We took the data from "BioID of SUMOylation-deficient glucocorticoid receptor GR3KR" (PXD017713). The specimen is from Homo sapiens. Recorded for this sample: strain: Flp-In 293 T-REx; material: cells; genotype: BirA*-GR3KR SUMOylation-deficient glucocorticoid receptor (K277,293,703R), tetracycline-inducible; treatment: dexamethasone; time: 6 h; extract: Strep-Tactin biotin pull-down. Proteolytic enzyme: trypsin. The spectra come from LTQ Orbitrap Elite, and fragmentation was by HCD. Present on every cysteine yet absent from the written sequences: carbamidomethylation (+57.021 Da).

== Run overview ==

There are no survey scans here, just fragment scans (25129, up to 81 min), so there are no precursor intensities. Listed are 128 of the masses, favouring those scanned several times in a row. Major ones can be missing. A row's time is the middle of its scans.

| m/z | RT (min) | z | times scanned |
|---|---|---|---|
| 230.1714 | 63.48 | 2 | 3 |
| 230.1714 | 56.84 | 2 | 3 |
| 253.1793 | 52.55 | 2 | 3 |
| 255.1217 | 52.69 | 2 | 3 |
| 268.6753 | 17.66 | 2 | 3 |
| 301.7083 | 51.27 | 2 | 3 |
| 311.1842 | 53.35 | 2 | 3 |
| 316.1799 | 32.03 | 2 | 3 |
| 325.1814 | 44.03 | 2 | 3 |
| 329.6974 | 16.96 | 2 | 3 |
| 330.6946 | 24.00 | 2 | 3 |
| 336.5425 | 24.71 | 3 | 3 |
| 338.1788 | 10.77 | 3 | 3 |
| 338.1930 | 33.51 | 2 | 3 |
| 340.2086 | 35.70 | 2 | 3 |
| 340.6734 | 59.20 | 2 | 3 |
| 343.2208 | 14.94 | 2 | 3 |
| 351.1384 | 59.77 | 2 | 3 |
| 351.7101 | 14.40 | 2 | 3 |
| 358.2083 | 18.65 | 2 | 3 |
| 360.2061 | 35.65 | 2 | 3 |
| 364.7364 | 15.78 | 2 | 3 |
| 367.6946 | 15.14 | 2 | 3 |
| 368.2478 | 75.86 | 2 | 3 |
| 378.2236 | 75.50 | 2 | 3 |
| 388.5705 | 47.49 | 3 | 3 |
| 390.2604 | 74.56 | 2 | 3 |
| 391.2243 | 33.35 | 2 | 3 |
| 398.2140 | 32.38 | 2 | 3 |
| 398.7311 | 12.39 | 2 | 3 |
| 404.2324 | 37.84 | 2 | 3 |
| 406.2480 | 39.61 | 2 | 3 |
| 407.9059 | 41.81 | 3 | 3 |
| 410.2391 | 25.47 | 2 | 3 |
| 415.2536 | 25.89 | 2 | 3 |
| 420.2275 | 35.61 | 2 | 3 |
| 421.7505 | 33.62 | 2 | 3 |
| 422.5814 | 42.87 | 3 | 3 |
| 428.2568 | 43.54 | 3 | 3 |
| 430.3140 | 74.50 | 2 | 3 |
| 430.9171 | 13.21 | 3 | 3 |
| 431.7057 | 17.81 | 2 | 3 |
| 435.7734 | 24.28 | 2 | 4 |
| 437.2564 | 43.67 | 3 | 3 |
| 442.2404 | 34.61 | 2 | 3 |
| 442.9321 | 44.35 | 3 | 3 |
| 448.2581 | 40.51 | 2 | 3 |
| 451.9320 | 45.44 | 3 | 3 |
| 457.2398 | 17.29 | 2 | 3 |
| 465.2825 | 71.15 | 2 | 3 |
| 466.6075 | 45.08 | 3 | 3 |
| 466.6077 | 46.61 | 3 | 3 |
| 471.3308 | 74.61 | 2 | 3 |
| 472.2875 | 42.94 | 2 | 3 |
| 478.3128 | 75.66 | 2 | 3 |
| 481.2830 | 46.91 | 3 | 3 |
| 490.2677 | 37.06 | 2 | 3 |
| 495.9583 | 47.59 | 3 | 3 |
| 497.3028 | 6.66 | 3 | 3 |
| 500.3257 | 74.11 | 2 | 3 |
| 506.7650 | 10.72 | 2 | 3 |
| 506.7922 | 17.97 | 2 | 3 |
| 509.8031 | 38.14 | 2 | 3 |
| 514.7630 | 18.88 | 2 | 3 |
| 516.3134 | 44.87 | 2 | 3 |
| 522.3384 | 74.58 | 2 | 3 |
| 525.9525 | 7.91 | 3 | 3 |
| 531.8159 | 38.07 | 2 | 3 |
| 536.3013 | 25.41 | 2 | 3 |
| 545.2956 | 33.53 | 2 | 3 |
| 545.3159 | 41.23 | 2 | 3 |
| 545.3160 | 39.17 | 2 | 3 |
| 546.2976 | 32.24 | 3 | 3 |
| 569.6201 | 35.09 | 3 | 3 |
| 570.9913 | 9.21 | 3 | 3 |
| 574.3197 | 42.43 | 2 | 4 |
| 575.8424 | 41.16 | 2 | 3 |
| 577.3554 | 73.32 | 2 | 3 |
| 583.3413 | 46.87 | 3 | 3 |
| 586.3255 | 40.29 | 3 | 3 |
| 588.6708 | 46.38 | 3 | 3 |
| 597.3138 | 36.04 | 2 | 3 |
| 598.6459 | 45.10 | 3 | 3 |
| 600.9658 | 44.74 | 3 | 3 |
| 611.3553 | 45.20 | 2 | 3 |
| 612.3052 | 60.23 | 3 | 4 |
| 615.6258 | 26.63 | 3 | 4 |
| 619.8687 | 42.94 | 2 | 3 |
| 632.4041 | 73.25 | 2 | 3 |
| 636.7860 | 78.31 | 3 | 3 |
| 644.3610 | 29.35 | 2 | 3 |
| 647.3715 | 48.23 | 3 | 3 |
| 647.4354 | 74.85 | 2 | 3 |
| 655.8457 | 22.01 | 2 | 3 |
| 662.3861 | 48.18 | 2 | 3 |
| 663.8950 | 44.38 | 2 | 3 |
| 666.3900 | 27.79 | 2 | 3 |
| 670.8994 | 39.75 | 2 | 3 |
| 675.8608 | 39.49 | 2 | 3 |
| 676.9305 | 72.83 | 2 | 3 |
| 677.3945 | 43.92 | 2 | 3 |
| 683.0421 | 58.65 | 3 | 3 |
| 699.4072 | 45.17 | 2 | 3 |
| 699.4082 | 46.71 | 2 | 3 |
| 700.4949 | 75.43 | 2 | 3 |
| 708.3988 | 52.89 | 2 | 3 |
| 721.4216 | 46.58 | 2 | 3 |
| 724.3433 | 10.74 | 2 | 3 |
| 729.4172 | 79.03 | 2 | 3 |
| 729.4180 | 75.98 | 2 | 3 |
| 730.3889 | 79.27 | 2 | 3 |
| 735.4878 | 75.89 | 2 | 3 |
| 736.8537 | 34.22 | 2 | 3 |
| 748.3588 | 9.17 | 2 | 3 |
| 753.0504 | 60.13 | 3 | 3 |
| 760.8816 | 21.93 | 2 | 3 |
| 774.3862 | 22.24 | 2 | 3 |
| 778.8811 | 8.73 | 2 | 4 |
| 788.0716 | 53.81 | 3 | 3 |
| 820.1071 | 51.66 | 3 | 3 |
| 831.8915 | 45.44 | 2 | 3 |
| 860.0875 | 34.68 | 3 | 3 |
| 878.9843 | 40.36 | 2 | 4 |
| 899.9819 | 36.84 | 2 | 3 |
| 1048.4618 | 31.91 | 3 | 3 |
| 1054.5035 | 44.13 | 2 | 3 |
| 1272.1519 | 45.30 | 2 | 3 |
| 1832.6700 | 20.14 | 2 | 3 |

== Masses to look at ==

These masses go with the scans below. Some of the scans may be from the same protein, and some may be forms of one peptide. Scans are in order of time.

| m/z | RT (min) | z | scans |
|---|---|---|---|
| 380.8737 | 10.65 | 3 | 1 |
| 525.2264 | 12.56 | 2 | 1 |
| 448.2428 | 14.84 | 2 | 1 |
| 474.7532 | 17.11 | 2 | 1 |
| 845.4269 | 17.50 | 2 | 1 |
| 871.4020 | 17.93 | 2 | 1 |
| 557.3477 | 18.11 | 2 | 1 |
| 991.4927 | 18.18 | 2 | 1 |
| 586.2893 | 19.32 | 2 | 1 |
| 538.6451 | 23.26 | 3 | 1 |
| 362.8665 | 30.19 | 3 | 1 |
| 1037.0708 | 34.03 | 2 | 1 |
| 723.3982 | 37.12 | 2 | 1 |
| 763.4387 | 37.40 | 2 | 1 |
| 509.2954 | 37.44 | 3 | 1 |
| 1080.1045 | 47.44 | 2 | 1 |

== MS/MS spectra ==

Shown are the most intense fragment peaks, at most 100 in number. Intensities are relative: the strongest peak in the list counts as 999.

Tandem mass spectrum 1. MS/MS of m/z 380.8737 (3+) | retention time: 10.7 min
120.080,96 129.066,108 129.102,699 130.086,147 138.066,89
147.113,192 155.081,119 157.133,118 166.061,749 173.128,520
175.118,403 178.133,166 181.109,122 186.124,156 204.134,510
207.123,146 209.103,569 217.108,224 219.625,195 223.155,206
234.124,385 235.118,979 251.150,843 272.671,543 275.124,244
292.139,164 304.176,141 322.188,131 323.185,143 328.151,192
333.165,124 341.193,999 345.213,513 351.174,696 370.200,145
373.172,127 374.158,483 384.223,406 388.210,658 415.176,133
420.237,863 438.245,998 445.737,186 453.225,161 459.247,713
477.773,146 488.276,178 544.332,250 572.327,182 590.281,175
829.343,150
Peak identities: {"147.113": "y1", "204.134": "y2", "341.193": "y3", "438.245": "y4", "219.625": "y4²⁺", "445.737": "y8²⁺", "251.150": "b2", "388.210": "b3", "459.247": "b4", "572.327": "b5", "129.102": "y1-H2O", "130.086": "y1-NH3", "186.124": "y2-H2O", "323.185": "y3-H2O", "420.237": "y4-H2O", "370.200": "b3-H2O", "223.155": "a2", "544.332": "a5", "292.139": "PHG internal", "322.188": "HAL internal", "453.225": "HALM internal"}
Interpretation: LHHALMPHGK (99%)
Protein: NADH dehydrogenase [ubiquinone] 1 alpha subcomplex subunit 9, mitochondrial (NDUFA9, Q16795)

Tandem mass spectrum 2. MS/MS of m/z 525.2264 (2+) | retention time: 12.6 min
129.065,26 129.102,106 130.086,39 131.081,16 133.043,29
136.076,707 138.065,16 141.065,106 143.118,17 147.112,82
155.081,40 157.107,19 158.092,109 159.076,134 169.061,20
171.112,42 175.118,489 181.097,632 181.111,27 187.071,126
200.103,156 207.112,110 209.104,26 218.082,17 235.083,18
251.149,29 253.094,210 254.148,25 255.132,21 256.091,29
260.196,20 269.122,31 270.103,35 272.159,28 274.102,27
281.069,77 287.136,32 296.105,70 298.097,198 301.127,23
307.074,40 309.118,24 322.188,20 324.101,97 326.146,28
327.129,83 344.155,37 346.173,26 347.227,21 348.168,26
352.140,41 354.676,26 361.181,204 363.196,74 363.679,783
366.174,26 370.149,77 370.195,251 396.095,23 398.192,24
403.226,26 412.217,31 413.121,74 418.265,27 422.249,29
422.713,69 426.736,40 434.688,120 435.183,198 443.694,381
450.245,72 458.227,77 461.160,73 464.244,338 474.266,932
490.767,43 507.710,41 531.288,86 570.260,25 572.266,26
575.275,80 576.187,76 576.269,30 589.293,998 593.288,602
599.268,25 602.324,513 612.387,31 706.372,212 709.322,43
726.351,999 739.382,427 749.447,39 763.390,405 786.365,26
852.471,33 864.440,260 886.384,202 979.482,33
Peak identities: {"175.118": "y1", "361.181": "y3", "474.266": "y4", "589.293": "y5", "726.351": "y6", "363.679": "y6²⁺", "886.384": "y7", "443.694": "y7²⁺", "324.101": "b2", "461.160": "b3", "576.187": "b4", "157.107": "y1-H2O", "158.092": "y1-NH3", "287.136": "y2-NH3", "344.155": "y3-NH3", "572.266": "y5-NH3", "709.322": "y6-NH3", "354.676": "y6-H2O²⁺", "434.688": "y7-H2O²⁺", "435.183": "y7-NH3²⁺", "296.105": "a2", "143.118": "LG-CO internal", "159.076": "GE-CO internal", "169.061": "GE-H2O internal", "171.112": "LG internal", "187.071": "GE internal", "253.094": "HD internal", "270.103": "CH-CO internal", "298.097": "CH internal", "366.174": "HDL internal", "413.121": "CHD internal", "133.043": "immonium C(cam)", "136.076": "immonium Y"}
Interpretation: YCHDLGER (99%)
Protein: Myb-binding protein 1A (MYBBP1A, Q9BQG0)

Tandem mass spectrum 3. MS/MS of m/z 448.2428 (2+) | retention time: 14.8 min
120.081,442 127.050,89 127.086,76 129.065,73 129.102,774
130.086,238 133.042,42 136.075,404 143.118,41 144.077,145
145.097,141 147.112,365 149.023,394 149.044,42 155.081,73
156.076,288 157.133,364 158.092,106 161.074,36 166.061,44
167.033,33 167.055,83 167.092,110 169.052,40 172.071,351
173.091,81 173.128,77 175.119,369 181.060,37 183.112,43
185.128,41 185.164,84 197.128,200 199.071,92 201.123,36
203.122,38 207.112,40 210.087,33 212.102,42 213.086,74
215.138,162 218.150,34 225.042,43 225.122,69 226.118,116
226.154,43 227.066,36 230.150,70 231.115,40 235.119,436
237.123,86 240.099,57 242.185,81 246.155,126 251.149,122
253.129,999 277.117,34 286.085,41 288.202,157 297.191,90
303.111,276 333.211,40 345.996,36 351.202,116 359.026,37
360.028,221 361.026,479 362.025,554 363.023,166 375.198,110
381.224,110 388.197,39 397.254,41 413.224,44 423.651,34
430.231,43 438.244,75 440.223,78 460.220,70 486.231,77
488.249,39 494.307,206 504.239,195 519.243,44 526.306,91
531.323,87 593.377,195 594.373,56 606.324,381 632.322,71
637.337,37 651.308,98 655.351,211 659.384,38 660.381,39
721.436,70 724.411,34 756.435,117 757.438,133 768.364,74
Peak identities: {"156.076": "y1", "253.129": "y2", "381.224": "y3", "494.307": "y4", "593.377": "y5", "297.191": "y5²⁺", "724.411": "y6", "172.071": "b2", "303.111": "b3", "235.119": "y2-H2O", "286.085": "b3-NH3", "144.077": "a2"}
Interpretation: NGMVLKPH (99%)
Protein: Large ribosomal subunit protein eL13 (RPL13, P26373)

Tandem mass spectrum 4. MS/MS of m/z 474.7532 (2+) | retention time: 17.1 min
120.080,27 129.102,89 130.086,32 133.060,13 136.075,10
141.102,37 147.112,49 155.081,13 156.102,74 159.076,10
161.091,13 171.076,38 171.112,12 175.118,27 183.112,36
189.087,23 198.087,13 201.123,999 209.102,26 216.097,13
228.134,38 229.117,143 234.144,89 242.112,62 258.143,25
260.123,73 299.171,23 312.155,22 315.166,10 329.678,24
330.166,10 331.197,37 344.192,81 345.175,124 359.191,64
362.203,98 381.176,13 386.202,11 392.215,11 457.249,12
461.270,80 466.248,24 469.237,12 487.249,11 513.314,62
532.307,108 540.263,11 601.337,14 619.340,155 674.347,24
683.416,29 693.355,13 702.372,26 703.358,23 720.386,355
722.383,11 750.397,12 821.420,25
Peak identities: {"147.112": "y1", "234.144": "y2", "362.203": "y3", "461.270": "y4", "532.307": "y5", "619.340": "y6", "720.386": "y7", "229.117": "b2", "330.166": "b3", "129.102": "y1-H2O", "130.086": "y1-NH3", "344.192": "y3-H2O", "345.175": "y3-NH3", "258.143": "y5-NH3²⁺", "702.372": "y7-H2O", "703.358": "y7-NH3", "312.155": "b3-H2O", "201.123": "a2", "159.076": "SA internal", "161.091": "TS-CO internal", "171.076": "TS-H2O internal", "171.112": "AV internal", "189.087": "TS internal", "198.087": "QS-H2O internal", "216.097": "QS internal", "228.134": "VQ internal", "242.112": "TSA-H2O internal", "260.123": "TSA internal", "299.171": "AVQ internal", "315.166": "VQS internal", "359.191": "TSAV internal", "386.202": "SAVQ internal"}
Interpretation: DITSAVQSK (99%)
Protein: Nuclear receptor coactivator 6 (NCOA6, Q14686)

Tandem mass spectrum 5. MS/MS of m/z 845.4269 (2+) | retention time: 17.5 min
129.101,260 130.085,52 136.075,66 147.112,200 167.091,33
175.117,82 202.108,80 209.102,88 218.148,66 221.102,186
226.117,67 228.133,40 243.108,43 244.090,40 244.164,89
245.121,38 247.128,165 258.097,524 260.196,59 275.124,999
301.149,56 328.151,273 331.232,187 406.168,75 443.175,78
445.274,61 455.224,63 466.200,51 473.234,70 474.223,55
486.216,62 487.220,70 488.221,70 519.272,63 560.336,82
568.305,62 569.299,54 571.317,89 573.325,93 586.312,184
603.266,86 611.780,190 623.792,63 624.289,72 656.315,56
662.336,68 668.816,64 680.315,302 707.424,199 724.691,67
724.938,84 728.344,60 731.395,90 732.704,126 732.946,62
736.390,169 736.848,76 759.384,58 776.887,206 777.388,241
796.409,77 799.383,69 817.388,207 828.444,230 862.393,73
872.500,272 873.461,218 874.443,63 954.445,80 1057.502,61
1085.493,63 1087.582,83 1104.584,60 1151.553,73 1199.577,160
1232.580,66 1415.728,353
Peak identities: {"147.112": "y1", "218.148": "y2", "331.232": "y3", "445.274": "y4", "573.325": "y5", "736.390": "y6", "873.461": "y7", "1087.582": "y9", "1415.728": "y12", "776.887": "y13²⁺", "275.124": "b2", "474.223": "b4", "603.266": "b5", "817.388": "b7", "954.445": "b8", "680.315": "b11²⁺", "736.848": "b12²⁺", "129.101": "y1-H2O", "130.085": "y1-NH3", "1199.577": "y10-NH3", "328.151": "b3-H2O", "799.383": "b7-H2O", "728.344": "b12-NH3²⁺", "247.128": "a2", "209.102": "HA internal", "228.133": "NL internal", "243.108": "QN internal", "406.168": "YQN internal", "466.200": "HAQE internal", "136.075": "immonium Y", "777.388": "y13²⁺ 13C"}
Interpretation: HHAQETLHYQNLAK (99%)
Protein: Retinoic acid-induced protein 1 (RAI1, Q7Z5J4)

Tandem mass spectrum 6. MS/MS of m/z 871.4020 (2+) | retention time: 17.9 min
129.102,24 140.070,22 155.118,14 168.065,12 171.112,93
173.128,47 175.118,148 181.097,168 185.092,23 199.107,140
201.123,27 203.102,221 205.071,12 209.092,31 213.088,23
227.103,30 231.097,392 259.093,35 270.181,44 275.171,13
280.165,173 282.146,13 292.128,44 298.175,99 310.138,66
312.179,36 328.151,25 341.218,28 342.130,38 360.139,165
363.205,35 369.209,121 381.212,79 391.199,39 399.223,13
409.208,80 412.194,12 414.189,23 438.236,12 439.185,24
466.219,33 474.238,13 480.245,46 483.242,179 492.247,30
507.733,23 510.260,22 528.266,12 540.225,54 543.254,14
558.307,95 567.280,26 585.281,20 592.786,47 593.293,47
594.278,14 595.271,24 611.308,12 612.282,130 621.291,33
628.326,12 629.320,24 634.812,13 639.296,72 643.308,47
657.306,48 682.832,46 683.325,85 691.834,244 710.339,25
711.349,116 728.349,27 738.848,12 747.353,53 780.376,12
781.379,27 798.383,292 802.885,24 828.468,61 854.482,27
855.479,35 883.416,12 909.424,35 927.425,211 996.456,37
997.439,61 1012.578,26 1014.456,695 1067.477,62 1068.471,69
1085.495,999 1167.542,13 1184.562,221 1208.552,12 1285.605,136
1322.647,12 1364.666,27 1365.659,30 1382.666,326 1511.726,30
Peak identities: {"175.118": "y1", "312.179": "y2", "483.242": "y4", "612.282": "y5", "711.349": "y6", "798.383": "y7", "927.425": "y8", "1014.456": "y9", "507.733": "y9²⁺", "1085.495": "y10", "543.254": "y10²⁺", "1184.562": "y11", "592.786": "y11²⁺", "1285.605": "y12", "643.308": "y12²⁺", "1382.666": "y13", "691.834": "y13²⁺", "231.097": "b2", "360.139": "b3", "657.306": "b6", "728.349": "b7", "466.219": "y4-NH3", "594.278": "y5-H2O", "780.376": "y7-H2O", "909.424": "y8-H2O", "996.456": "y9-H2O", "997.439": "y9-NH3", "1067.477": "y10-H2O", "1068.471": "y10-NH3", "1167.542": "y11-NH3", "682.832": "y13-H2O²⁺", "683.325": "y13-NH3²⁺", "747.353": "y14-H2O²⁺", "213.088": "b2-H2O", "342.130": "b3-H2O", "439.185": "b4-H2O", "540.225": "b5-H2O", "639.296": "b6-H2O", "710.339": "b7-H2O", "203.102": "a2", "171.112": "VA internal", "173.128": "TV-CO internal", "181.097": "PT-H2O internal", "199.107": "PT internal", "201.123": "TV internal", "209.092": "EP-H2O internal", "227.103": "EP internal", "259.093": "EE internal", "280.165": "PTV-H2O internal", "298.175": "PTV internal", "310.138": "EPT-H2O internal", "328.151": "EPT internal", "593.293": "y11²⁺ 13C"}
Interpretation: TEEPTVASESVENGHR (99%)
Protein: Nuclear receptor coactivator 6 (NCOA6, Q14686)

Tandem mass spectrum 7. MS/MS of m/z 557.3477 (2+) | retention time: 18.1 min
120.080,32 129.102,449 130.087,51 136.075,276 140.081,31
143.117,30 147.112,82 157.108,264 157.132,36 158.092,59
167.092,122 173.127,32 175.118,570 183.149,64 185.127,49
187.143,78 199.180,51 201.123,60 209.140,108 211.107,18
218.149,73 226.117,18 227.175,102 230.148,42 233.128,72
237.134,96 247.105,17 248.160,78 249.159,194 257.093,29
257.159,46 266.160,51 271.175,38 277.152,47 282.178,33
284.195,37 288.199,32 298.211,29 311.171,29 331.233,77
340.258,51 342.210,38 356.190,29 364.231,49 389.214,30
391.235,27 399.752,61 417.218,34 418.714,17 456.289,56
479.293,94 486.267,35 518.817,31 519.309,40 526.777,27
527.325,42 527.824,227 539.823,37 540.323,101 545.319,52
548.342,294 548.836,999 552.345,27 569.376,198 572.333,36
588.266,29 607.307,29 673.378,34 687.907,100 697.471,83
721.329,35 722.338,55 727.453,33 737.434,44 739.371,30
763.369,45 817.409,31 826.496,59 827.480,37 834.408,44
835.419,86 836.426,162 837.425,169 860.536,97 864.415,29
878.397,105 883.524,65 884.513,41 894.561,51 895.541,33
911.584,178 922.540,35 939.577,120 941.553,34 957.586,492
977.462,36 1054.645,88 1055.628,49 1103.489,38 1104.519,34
Peak identities: {"175.118": "y1", "288.199": "y2", "569.376": "y5", "697.471": "y6", "860.536": "y7", "957.586": "y8", "479.293": "y8²⁺", "417.218": "b3", "545.319": "b4", "826.496": "b7", "939.577": "b8", "157.108": "y1-H2O", "158.092": "y1-NH3", "271.175": "y2-NH3", "342.210": "y3-NH3", "552.345": "y5-NH3", "237.134": "b2-NH3", "922.540": "b8-NH3", "911.584": "a8", "548.342": "precursor-H2O²⁺", "548.836": "precursor-NH3²⁺", "157.132": "IA-CO internal", "185.127": "IA internal", "298.211": "IAL internal", "389.214": "PYK internal", "486.267": "PYKP internal", "136.075": "immonium Y"}
Interpretation: RPYKPIALR (99%)
Protein: Metastasis-associated protein MTA1 (MTA1, Q13330)

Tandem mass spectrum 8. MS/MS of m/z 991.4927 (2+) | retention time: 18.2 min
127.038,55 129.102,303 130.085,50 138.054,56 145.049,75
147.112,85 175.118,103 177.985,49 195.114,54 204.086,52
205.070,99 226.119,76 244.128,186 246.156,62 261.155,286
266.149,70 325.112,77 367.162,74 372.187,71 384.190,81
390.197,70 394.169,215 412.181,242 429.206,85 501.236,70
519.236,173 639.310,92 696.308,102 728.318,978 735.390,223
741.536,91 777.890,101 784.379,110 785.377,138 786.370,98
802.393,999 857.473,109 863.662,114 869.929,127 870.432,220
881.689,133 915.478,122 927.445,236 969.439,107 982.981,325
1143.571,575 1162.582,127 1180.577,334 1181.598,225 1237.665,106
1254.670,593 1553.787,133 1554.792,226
Peak identities: {"147.112": "y1", "261.155": "y2", "390.197": "y3", "519.236": "y4", "802.393": "y7", "915.478": "y8", "1254.670": "y11", "1553.787": "y14", "869.929": "y16²⁺", "927.445": "y17²⁺", "244.128": "b2", "429.206": "b4", "728.318": "b7", "1180.577": "b11", "129.102": "y1-H2O", "130.085": "y1-NH3", "372.187": "y3-H2O", "501.236": "y4-H2O", "784.379": "y7-H2O", "226.119": "b2-H2O", "412.181": "b4-NH3", "1162.582": "b11-H2O", "982.981": "precursor-NH3²⁺", "639.310": "PSDPNK internal", "870.432": "y16²⁺ 13C", "1554.792": "y14 13C"}
Interpretation: KDGQPSDPNKLPSVEENK (99%)
Protein: Nuclear receptor coactivator 6 (NCOA6, Q14686)

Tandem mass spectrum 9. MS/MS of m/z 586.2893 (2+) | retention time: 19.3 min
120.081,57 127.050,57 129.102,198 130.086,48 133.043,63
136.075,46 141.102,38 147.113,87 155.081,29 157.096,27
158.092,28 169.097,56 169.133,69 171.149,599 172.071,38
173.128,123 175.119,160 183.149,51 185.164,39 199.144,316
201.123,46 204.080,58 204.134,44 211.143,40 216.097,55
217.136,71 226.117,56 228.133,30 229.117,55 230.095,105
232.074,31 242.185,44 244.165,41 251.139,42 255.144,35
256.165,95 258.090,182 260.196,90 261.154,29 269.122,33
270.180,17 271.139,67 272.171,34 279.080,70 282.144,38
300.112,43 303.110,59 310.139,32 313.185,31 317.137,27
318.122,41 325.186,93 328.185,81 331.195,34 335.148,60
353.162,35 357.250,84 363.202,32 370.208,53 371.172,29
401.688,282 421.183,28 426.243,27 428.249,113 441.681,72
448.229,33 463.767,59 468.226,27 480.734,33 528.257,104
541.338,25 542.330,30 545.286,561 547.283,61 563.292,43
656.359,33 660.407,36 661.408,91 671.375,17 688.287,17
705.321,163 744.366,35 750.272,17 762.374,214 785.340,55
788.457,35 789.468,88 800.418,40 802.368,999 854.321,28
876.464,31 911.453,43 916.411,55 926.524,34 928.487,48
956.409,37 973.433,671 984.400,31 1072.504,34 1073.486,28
Peak identities: {"175.119": "y1", "335.148": "y2", "448.229": "y3", "545.286": "y4", "705.321": "y5", "353.162": "y5²⁺", "802.368": "y6", "401.688": "y6²⁺", "916.411": "y7", "973.433": "y8", "1072.504": "y9", "199.144": "b2", "256.165": "b3", "370.208": "b4", "158.092": "y1-NH3", "317.137": "y2-H2O", "318.122": "y2-NH3", "528.257": "y4-NH3", "688.287": "y5-NH3", "785.340": "y6-NH3", "956.409": "y8-NH3", "171.149": "a2", "129.102": "VG-CO internal", "157.096": "VG internal", "172.071": "GN internal", "183.149": "PI-CO internal", "211.143": "PI internal", "230.095": "PC-CO internal", "258.090": "PC internal", "269.122": "GNP internal", "271.139": "VGN internal", "371.172": "CPI internal", "468.226": "PCPI internal", "133.043": "immonium C(cam)"}
Interpretation: VVGNPCPICR (99%)
Protein: Small ribosomal subunit protein mS40 (MRPS18B, Q9Y676)

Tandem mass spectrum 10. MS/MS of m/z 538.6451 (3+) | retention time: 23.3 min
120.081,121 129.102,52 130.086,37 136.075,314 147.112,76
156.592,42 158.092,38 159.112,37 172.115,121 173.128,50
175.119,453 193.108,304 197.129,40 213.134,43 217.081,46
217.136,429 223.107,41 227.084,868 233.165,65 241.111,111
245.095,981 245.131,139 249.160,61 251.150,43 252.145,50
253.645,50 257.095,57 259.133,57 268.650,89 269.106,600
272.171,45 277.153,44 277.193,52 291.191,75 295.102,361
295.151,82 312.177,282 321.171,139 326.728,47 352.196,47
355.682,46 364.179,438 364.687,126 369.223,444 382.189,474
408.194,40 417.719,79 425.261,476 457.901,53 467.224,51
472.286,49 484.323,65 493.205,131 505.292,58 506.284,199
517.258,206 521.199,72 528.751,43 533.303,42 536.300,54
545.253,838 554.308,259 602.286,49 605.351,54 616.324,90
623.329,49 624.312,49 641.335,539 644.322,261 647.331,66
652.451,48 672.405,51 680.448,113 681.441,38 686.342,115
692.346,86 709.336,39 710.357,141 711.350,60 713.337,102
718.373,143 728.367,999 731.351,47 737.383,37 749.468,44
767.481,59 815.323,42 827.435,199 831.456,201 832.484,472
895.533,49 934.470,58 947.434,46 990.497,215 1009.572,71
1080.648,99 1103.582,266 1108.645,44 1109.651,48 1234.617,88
Peak identities: {"175.119": "y1", "272.171": "y2", "369.223": "y3", "506.284": "y4", "253.645": "y4²⁺", "605.351": "y5", "484.323": "b4", "291.191": "b5²⁺", "680.448": "b6", "767.481": "b7", "895.533": "b8", "1009.572": "b9", "505.292": "b9²⁺", "1108.645": "b10", "158.092": "y1-NH3", "352.196": "y3-NH3", "245.131": "y4-NH3²⁺", "749.468": "b7-H2O", "159.112": "a2", "652.451": "a6", "1080.648": "a10", "1109.651": "b10 13C"}
Interpretation: SVR[Dimethyl]LPVSQNVHPPR (35%)
Protein: Nuclear receptor coactivator 6 (NCOA6, Q14686), if the peptide is right

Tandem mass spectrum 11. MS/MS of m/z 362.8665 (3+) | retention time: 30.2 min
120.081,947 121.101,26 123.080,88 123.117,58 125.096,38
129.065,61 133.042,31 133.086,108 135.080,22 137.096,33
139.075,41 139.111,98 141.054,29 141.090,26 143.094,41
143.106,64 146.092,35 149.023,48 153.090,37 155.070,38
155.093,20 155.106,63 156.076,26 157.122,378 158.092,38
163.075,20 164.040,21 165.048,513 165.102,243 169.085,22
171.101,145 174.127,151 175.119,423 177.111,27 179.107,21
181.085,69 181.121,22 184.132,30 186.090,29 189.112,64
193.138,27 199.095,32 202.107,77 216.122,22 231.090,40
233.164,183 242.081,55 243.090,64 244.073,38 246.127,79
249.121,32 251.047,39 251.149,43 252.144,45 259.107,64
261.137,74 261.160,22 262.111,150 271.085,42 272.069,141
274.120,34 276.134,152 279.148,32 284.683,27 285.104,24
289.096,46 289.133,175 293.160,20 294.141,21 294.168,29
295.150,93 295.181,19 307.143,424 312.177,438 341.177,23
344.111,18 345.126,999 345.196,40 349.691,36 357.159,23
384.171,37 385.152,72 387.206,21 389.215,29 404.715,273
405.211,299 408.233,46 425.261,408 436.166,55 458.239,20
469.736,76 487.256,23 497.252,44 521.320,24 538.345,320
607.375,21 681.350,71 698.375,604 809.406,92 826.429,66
Peak identities: {"175.119": "y1", "312.177": "y2", "425.261": "y3", "538.345": "y4", "698.375": "y5", "349.691": "y5²⁺", "826.429": "y6", "487.256": "y7²⁺", "261.160": "b2", "389.215": "b3", "158.092": "y1-NH3", "294.168": "y2-H2O", "295.150": "y2-NH3", "408.233": "y3-NH3", "521.320": "y4-NH3", "681.350": "y5-NH3", "341.177": "y5-NH3²⁺", "809.406": "y6-NH3", "405.211": "y6-NH3²⁺", "233.164": "a2", "387.206": "CLL internal", "436.166": "FQC internal", "120.081": "immonium F", "133.042": "immonium C(cam)"}
Interpretation: LFQCLLHR (99%)
Protein: X-ray repair cross-complementing protein 5 (XRCC5, P13010)

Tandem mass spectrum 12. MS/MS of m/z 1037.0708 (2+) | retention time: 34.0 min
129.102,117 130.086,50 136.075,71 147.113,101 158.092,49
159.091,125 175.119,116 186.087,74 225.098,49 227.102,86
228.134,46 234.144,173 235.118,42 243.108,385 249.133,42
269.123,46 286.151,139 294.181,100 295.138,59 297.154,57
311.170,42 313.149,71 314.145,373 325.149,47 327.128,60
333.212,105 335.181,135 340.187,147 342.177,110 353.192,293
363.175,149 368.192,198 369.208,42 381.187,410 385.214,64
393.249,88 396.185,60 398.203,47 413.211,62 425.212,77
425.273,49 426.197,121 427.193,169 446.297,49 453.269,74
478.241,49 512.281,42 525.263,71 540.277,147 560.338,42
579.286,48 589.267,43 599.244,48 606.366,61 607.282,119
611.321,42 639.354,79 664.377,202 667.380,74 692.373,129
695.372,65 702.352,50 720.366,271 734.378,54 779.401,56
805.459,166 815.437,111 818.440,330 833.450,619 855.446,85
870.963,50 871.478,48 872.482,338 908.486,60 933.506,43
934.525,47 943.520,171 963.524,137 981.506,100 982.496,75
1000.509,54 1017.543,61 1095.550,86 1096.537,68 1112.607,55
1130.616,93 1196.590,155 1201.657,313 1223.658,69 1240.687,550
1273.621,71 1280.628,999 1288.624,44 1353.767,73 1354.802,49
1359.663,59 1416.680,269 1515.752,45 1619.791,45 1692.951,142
Peak identities: {"147.113": "y1", "234.144": "y2", "333.212": "y3", "446.297": "y4", "560.338": "y5", "872.482": "y8", "943.520": "y9", "1240.687": "y12", "1353.767": "y13", "1692.951": "y16", "381.187": "b4", "478.241": "b5", "607.282": "b6", "720.366": "b7", "833.450": "b8", "1017.543": "b10", "1130.616": "b11", "1201.657": "b12", "870.963": "b17²⁺", "130.086": "y1-NH3", "1223.658": "y12-NH3", "363.175": "b4-H2O", "589.267": "b6-H2O", "702.352": "b7-H2O", "815.437": "b8-H2O", "1112.607": "b11-H2O", "129.102": "a2", "353.192": "a4", "579.286": "a6", "692.373": "a7", "805.459": "a8", "295.138": "PSQ-H2O internal", "313.149": "PSQ internal", "340.187": "PEL internal", "427.193": "PSQN internal", "453.269": "PELL internal", "540.277": "PSQNL internal"}
Interpretation: VGSHPELLPSIAPSQNLVSK (99%)
Protein: Nuclear receptor coactivator 6 (NCOA6, Q14686)

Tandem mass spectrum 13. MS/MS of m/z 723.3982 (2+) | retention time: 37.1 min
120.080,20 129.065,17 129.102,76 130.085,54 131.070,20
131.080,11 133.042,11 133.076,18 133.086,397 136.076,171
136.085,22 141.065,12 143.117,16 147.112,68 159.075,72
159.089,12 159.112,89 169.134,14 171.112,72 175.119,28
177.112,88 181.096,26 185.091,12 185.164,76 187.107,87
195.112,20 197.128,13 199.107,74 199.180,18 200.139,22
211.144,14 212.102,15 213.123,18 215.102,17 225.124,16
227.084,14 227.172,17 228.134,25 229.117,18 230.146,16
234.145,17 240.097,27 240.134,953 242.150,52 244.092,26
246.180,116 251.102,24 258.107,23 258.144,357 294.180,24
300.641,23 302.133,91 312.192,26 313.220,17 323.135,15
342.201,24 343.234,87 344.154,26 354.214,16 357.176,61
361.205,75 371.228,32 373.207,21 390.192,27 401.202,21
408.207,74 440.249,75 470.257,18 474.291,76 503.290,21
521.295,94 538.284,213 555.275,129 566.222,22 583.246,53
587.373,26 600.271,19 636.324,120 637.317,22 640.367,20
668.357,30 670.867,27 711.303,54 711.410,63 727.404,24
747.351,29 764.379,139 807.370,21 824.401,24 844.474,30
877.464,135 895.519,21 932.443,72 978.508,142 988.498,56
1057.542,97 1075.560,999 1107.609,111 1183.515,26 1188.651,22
Peak identities: {"147.112": "y1", "234.145": "y2", "408.207": "y4", "521.295": "y5", "636.324": "y6", "764.379": "y7", "877.464": "y8", "978.508": "y9", "1075.560": "y10", "538.284": "y10²⁺", "1188.651": "y11", "159.075": "b2", "258.144": "b3", "371.228": "b4", "129.102": "y1-H2O", "130.085": "y1-NH3", "390.192": "y4-H2O", "503.290": "y5-H2O", "747.351": "y7-NH3", "1057.542": "y10-H2O", "141.065": "b2-H2O", "240.134": "b3-H2O", "1107.609": "b11-H2O", "131.080": "a2", "230.146": "a3", "343.234": "a4", "159.112": "SV-CO internal", "171.112": "PT-CO internal", "181.096": "PT-H2O internal", "187.107": "SV internal", "199.107": "PT internal", "211.144": "IP internal", "229.117": "DL internal", "242.150": "LQ internal", "244.092": "QD internal", "294.180": "IPT-H2O internal", "312.192": "IPT internal", "357.176": "LQD internal", "440.249": "PTLQ internal", "470.257": "LQDL internal", "555.275": "PTLQD internal", "668.357": "PTLQDL internal"}
Interpretation: ASVIPTLQDLSSSK (99%)
Protein: Nuclear receptor coactivator 6 (NCOA6, Q14686)

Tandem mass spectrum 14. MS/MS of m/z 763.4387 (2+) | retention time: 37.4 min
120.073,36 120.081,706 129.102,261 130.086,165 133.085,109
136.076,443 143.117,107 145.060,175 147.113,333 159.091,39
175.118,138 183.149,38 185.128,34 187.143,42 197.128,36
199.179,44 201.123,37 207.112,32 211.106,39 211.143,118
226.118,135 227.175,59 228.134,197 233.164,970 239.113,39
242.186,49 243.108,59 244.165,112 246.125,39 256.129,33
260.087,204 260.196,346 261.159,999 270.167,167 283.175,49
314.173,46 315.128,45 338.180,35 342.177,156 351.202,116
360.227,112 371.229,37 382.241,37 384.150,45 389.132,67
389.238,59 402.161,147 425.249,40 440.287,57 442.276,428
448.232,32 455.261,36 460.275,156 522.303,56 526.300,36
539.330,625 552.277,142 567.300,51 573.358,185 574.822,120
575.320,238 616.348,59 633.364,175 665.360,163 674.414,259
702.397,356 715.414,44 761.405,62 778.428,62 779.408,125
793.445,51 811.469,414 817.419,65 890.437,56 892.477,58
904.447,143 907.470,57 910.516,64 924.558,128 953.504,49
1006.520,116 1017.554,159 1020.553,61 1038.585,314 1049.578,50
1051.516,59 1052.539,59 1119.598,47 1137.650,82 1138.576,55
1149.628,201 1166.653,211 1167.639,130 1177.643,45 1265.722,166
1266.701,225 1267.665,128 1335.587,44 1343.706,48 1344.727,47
Peak identities: {"147.113": "y1", "260.196": "y2", "389.238": "y3", "460.275": "y4", "573.358": "y5", "674.414": "y6", "811.469": "y7", "924.558": "y8", "1038.585": "y9", "1166.653": "y10", "1265.722": "y11", "633.364": "y11²⁺", "261.159": "b2", "360.227": "b3", "715.414": "b6", "953.504": "b8", "1137.650": "b10", "1266.701": "b11", "129.102": "y1-H2O", "130.086": "y1-NH3", "242.186": "y2-H2O", "371.229": "y3-H2O", "793.445": "y7-H2O", "1149.628": "y10-NH3", "574.822": "y10-H2O²⁺", "575.320": "y10-NH3²⁺", "1049.578": "b9-NH3", "233.164": "a2", "185.128": "LA internal", "228.134": "VQ internal", "239.113": "HT internal", "243.108": "QN internal", "314.173": "LAE internal", "342.177": "VQN internal", "455.261": "LVQN internal", "120.081": "immonium F"}
Interpretation: FLVQNIHTLAELK (99%)
Protein: Ribosome biogenesis protein BRX1 homolog (BRIX1, Q8TDN6)

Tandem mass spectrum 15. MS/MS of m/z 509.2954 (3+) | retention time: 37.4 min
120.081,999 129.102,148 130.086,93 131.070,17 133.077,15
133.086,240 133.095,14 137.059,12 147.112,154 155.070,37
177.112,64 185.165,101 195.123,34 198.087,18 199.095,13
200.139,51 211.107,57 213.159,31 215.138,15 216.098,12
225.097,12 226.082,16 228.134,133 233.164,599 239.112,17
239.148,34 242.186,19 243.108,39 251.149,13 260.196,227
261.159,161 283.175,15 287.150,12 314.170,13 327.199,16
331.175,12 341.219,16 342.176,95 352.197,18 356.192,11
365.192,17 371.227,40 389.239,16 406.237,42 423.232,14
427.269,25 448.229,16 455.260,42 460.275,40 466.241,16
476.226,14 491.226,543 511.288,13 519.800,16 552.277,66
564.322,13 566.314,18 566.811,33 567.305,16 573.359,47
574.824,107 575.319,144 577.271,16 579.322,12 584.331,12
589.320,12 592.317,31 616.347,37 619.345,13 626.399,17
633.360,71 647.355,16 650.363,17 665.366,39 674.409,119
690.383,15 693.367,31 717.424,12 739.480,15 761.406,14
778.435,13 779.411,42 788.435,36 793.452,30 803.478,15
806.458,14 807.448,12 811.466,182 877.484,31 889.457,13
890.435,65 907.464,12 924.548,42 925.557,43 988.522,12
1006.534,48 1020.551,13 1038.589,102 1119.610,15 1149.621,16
Same neutral mass as scan 14, at another charge and at about the same time. The peaks in common include scan 14's y3, y4, y5, y6, y7, y8, y9 and y11²⁺.
Peak identities: {"147.112": "y1", "260.196": "y2", "389.239": "y3", "195.123": "y3²⁺", "460.275": "y4", "573.359": "y5", "674.409": "y6", "811.466": "y7", "406.237": "y7²⁺", "924.548": "y8", "1038.589": "y9", "519.800": "y9²⁺", "633.360": "y11²⁺", "261.159": "b2", "690.383": "b12²⁺", "129.102": "y1-H2O", "130.086": "y1-NH3", "242.186": "y2-H2O", "371.227": "y3-H2O", "793.452": "y7-H2O", "511.288": "y9-NH3²⁺", "1149.621": "y10-NH3", "574.824": "y10-H2O²⁺", "575.319": "y10-NH3²⁺", "233.164": "a2", "185.165": "LV-CO internal", "200.139": "VQ-CO internal", "213.159": "LV internal", "215.138": "TL internal", "228.134": "VQ internal", "239.112": "HT internal", "243.108": "QN internal", "251.149": "IH internal", "314.170": "LAE internal", "341.219": "LVQ internal", "342.176": "VQN internal", "352.197": "IHT internal", "356.192": "QNI internal", "365.192": "NIH internal", "423.232": "HTLA internal", "455.260": "LVQN internal", "466.241": "NIHT internal", "120.081": "immonium F", "925.557": "y8 13C"}
Interpretation: FLVQNIHTLAELK (99%)
Protein: Ribosome biogenesis protein BRX1 homolog (BRIX1, Q8TDN6)

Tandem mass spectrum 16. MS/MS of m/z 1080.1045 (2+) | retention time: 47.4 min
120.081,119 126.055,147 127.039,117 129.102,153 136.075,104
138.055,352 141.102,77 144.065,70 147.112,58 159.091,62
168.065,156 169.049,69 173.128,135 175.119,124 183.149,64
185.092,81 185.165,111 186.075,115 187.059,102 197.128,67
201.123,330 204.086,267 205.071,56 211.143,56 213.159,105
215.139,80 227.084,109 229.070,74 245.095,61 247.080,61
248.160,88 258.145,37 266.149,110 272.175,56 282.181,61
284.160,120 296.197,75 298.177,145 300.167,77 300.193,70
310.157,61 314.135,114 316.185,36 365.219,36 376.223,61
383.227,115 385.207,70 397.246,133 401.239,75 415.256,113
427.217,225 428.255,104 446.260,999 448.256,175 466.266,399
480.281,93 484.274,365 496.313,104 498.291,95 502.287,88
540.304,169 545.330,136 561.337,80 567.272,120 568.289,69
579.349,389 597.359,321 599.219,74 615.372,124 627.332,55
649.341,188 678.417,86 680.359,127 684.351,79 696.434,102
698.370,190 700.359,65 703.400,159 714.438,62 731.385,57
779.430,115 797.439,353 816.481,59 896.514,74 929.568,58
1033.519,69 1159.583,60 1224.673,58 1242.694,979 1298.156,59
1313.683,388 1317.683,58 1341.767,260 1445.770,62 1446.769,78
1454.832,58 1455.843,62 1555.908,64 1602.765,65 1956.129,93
Peak identities: {"147.112": "y1", "248.160": "y2", "446.260": "y4", "545.330": "y5", "703.400": "y7", "816.481": "y8", "929.568": "y9", "1242.694": "y12", "1341.767": "y13", "1454.832": "y14", "1555.908": "y15", "201.123": "b2", "300.193": "b3", "401.239": "b4", "502.287": "b5", "615.372": "b6", "714.438": "b7", "129.102": "y1-H2O", "428.255": "y4-H2O", "1224.673": "y12-H2O", "282.181": "b3-H2O", "383.227": "b4-H2O", "484.274": "b5-H2O", "597.359": "b6-H2O", "696.434": "b7-H2O", "173.128": "a2", "138.055": "oxonium HexNAc fragment", "144.065": "oxonium HexNAc fragment", "168.065": "oxonium HexNAc-2H2O", "186.075": "oxonium HexNAc-H2O", "204.086": "oxonium HexNAc", "1956.129": "Y0", "185.092": "PS internal", "185.165": "IV-CO internal", "197.128": "VP internal", "213.159": "IV internal", "215.139": "TL internal", "258.145": "SAV internal", "266.149": "VPS-H2O internal", "284.160": "VPS internal", "298.177": "VPT internal", "314.135": "PSE internal", "316.185": "TTL internal", "397.246": "LVPS internal", "415.256": "IVTT internal", "427.217": "PSEL internal", "540.304": "PSELI internal", "627.332": "PSELIS internal", "1455.843": "y14 13C"}
Interpretation: SIVTTLVPSELISAVPTTK + O-linked sugar of composition HexNAc1 (+203.079 Da) (site open) (90%)
Protein: Nuclear receptor coactivator 6 (NCOA6, Q14686)

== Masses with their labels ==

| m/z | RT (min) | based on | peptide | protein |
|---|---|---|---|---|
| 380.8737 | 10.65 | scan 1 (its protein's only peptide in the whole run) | LHHALMPHGK | NDUFA9 (rests on one peptide) |
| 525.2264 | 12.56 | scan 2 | YCHDLGER | MYBBP1A |
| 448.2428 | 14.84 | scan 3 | NGMVLKPH | RPL13 |
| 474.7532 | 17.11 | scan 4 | DITSAVQSK | NCOA6 |
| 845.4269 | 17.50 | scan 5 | HHAQETLHYQNLAK | RAI1 |
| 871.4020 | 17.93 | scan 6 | TEEPTVASESVENGHR | NCOA6 |
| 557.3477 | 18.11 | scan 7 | RPYKPIALR | MTA1 |
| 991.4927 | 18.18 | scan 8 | KDGQPSDPNKLPSVEENK | NCOA6 |
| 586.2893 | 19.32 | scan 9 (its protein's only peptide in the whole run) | VVGNPCPICR | MRPS18B (rests on one peptide) |
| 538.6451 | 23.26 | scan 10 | SVR[Dimethyl]LPVSQNVHPPR (only a guess) | NCOA6, if the peptide is right |
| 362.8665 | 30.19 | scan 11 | LFQCLLHR | XRCC5 |
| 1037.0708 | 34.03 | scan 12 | VGSHPELLPSIAPSQNLVSK | NCOA6 |
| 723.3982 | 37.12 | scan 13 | ASVIPTLQDLSSSK | NCOA6 |
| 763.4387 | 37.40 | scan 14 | FLVQNIHTLAELK | BRIX1 |
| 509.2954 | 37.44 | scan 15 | FLVQNIHTLAELK | BRIX1 |
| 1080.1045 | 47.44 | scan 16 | SIVTTLVPSELISAVPTTK + O-linked sugar of composition HexNAc1 (+203.079 Da) (site open) | NCOA6 |

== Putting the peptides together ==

- Scans 4, 6, 8, 12, 13 and 16: 6 peptides of Nuclear receptor coactivator 6 (NCOA6, Q14686). These scans cover residues 1460-1477, 1528-1541, 1916-1934, 1954-1973, 2020-2035 and 2050-2058 of its 2063 residues. Scan 10 may belong here too.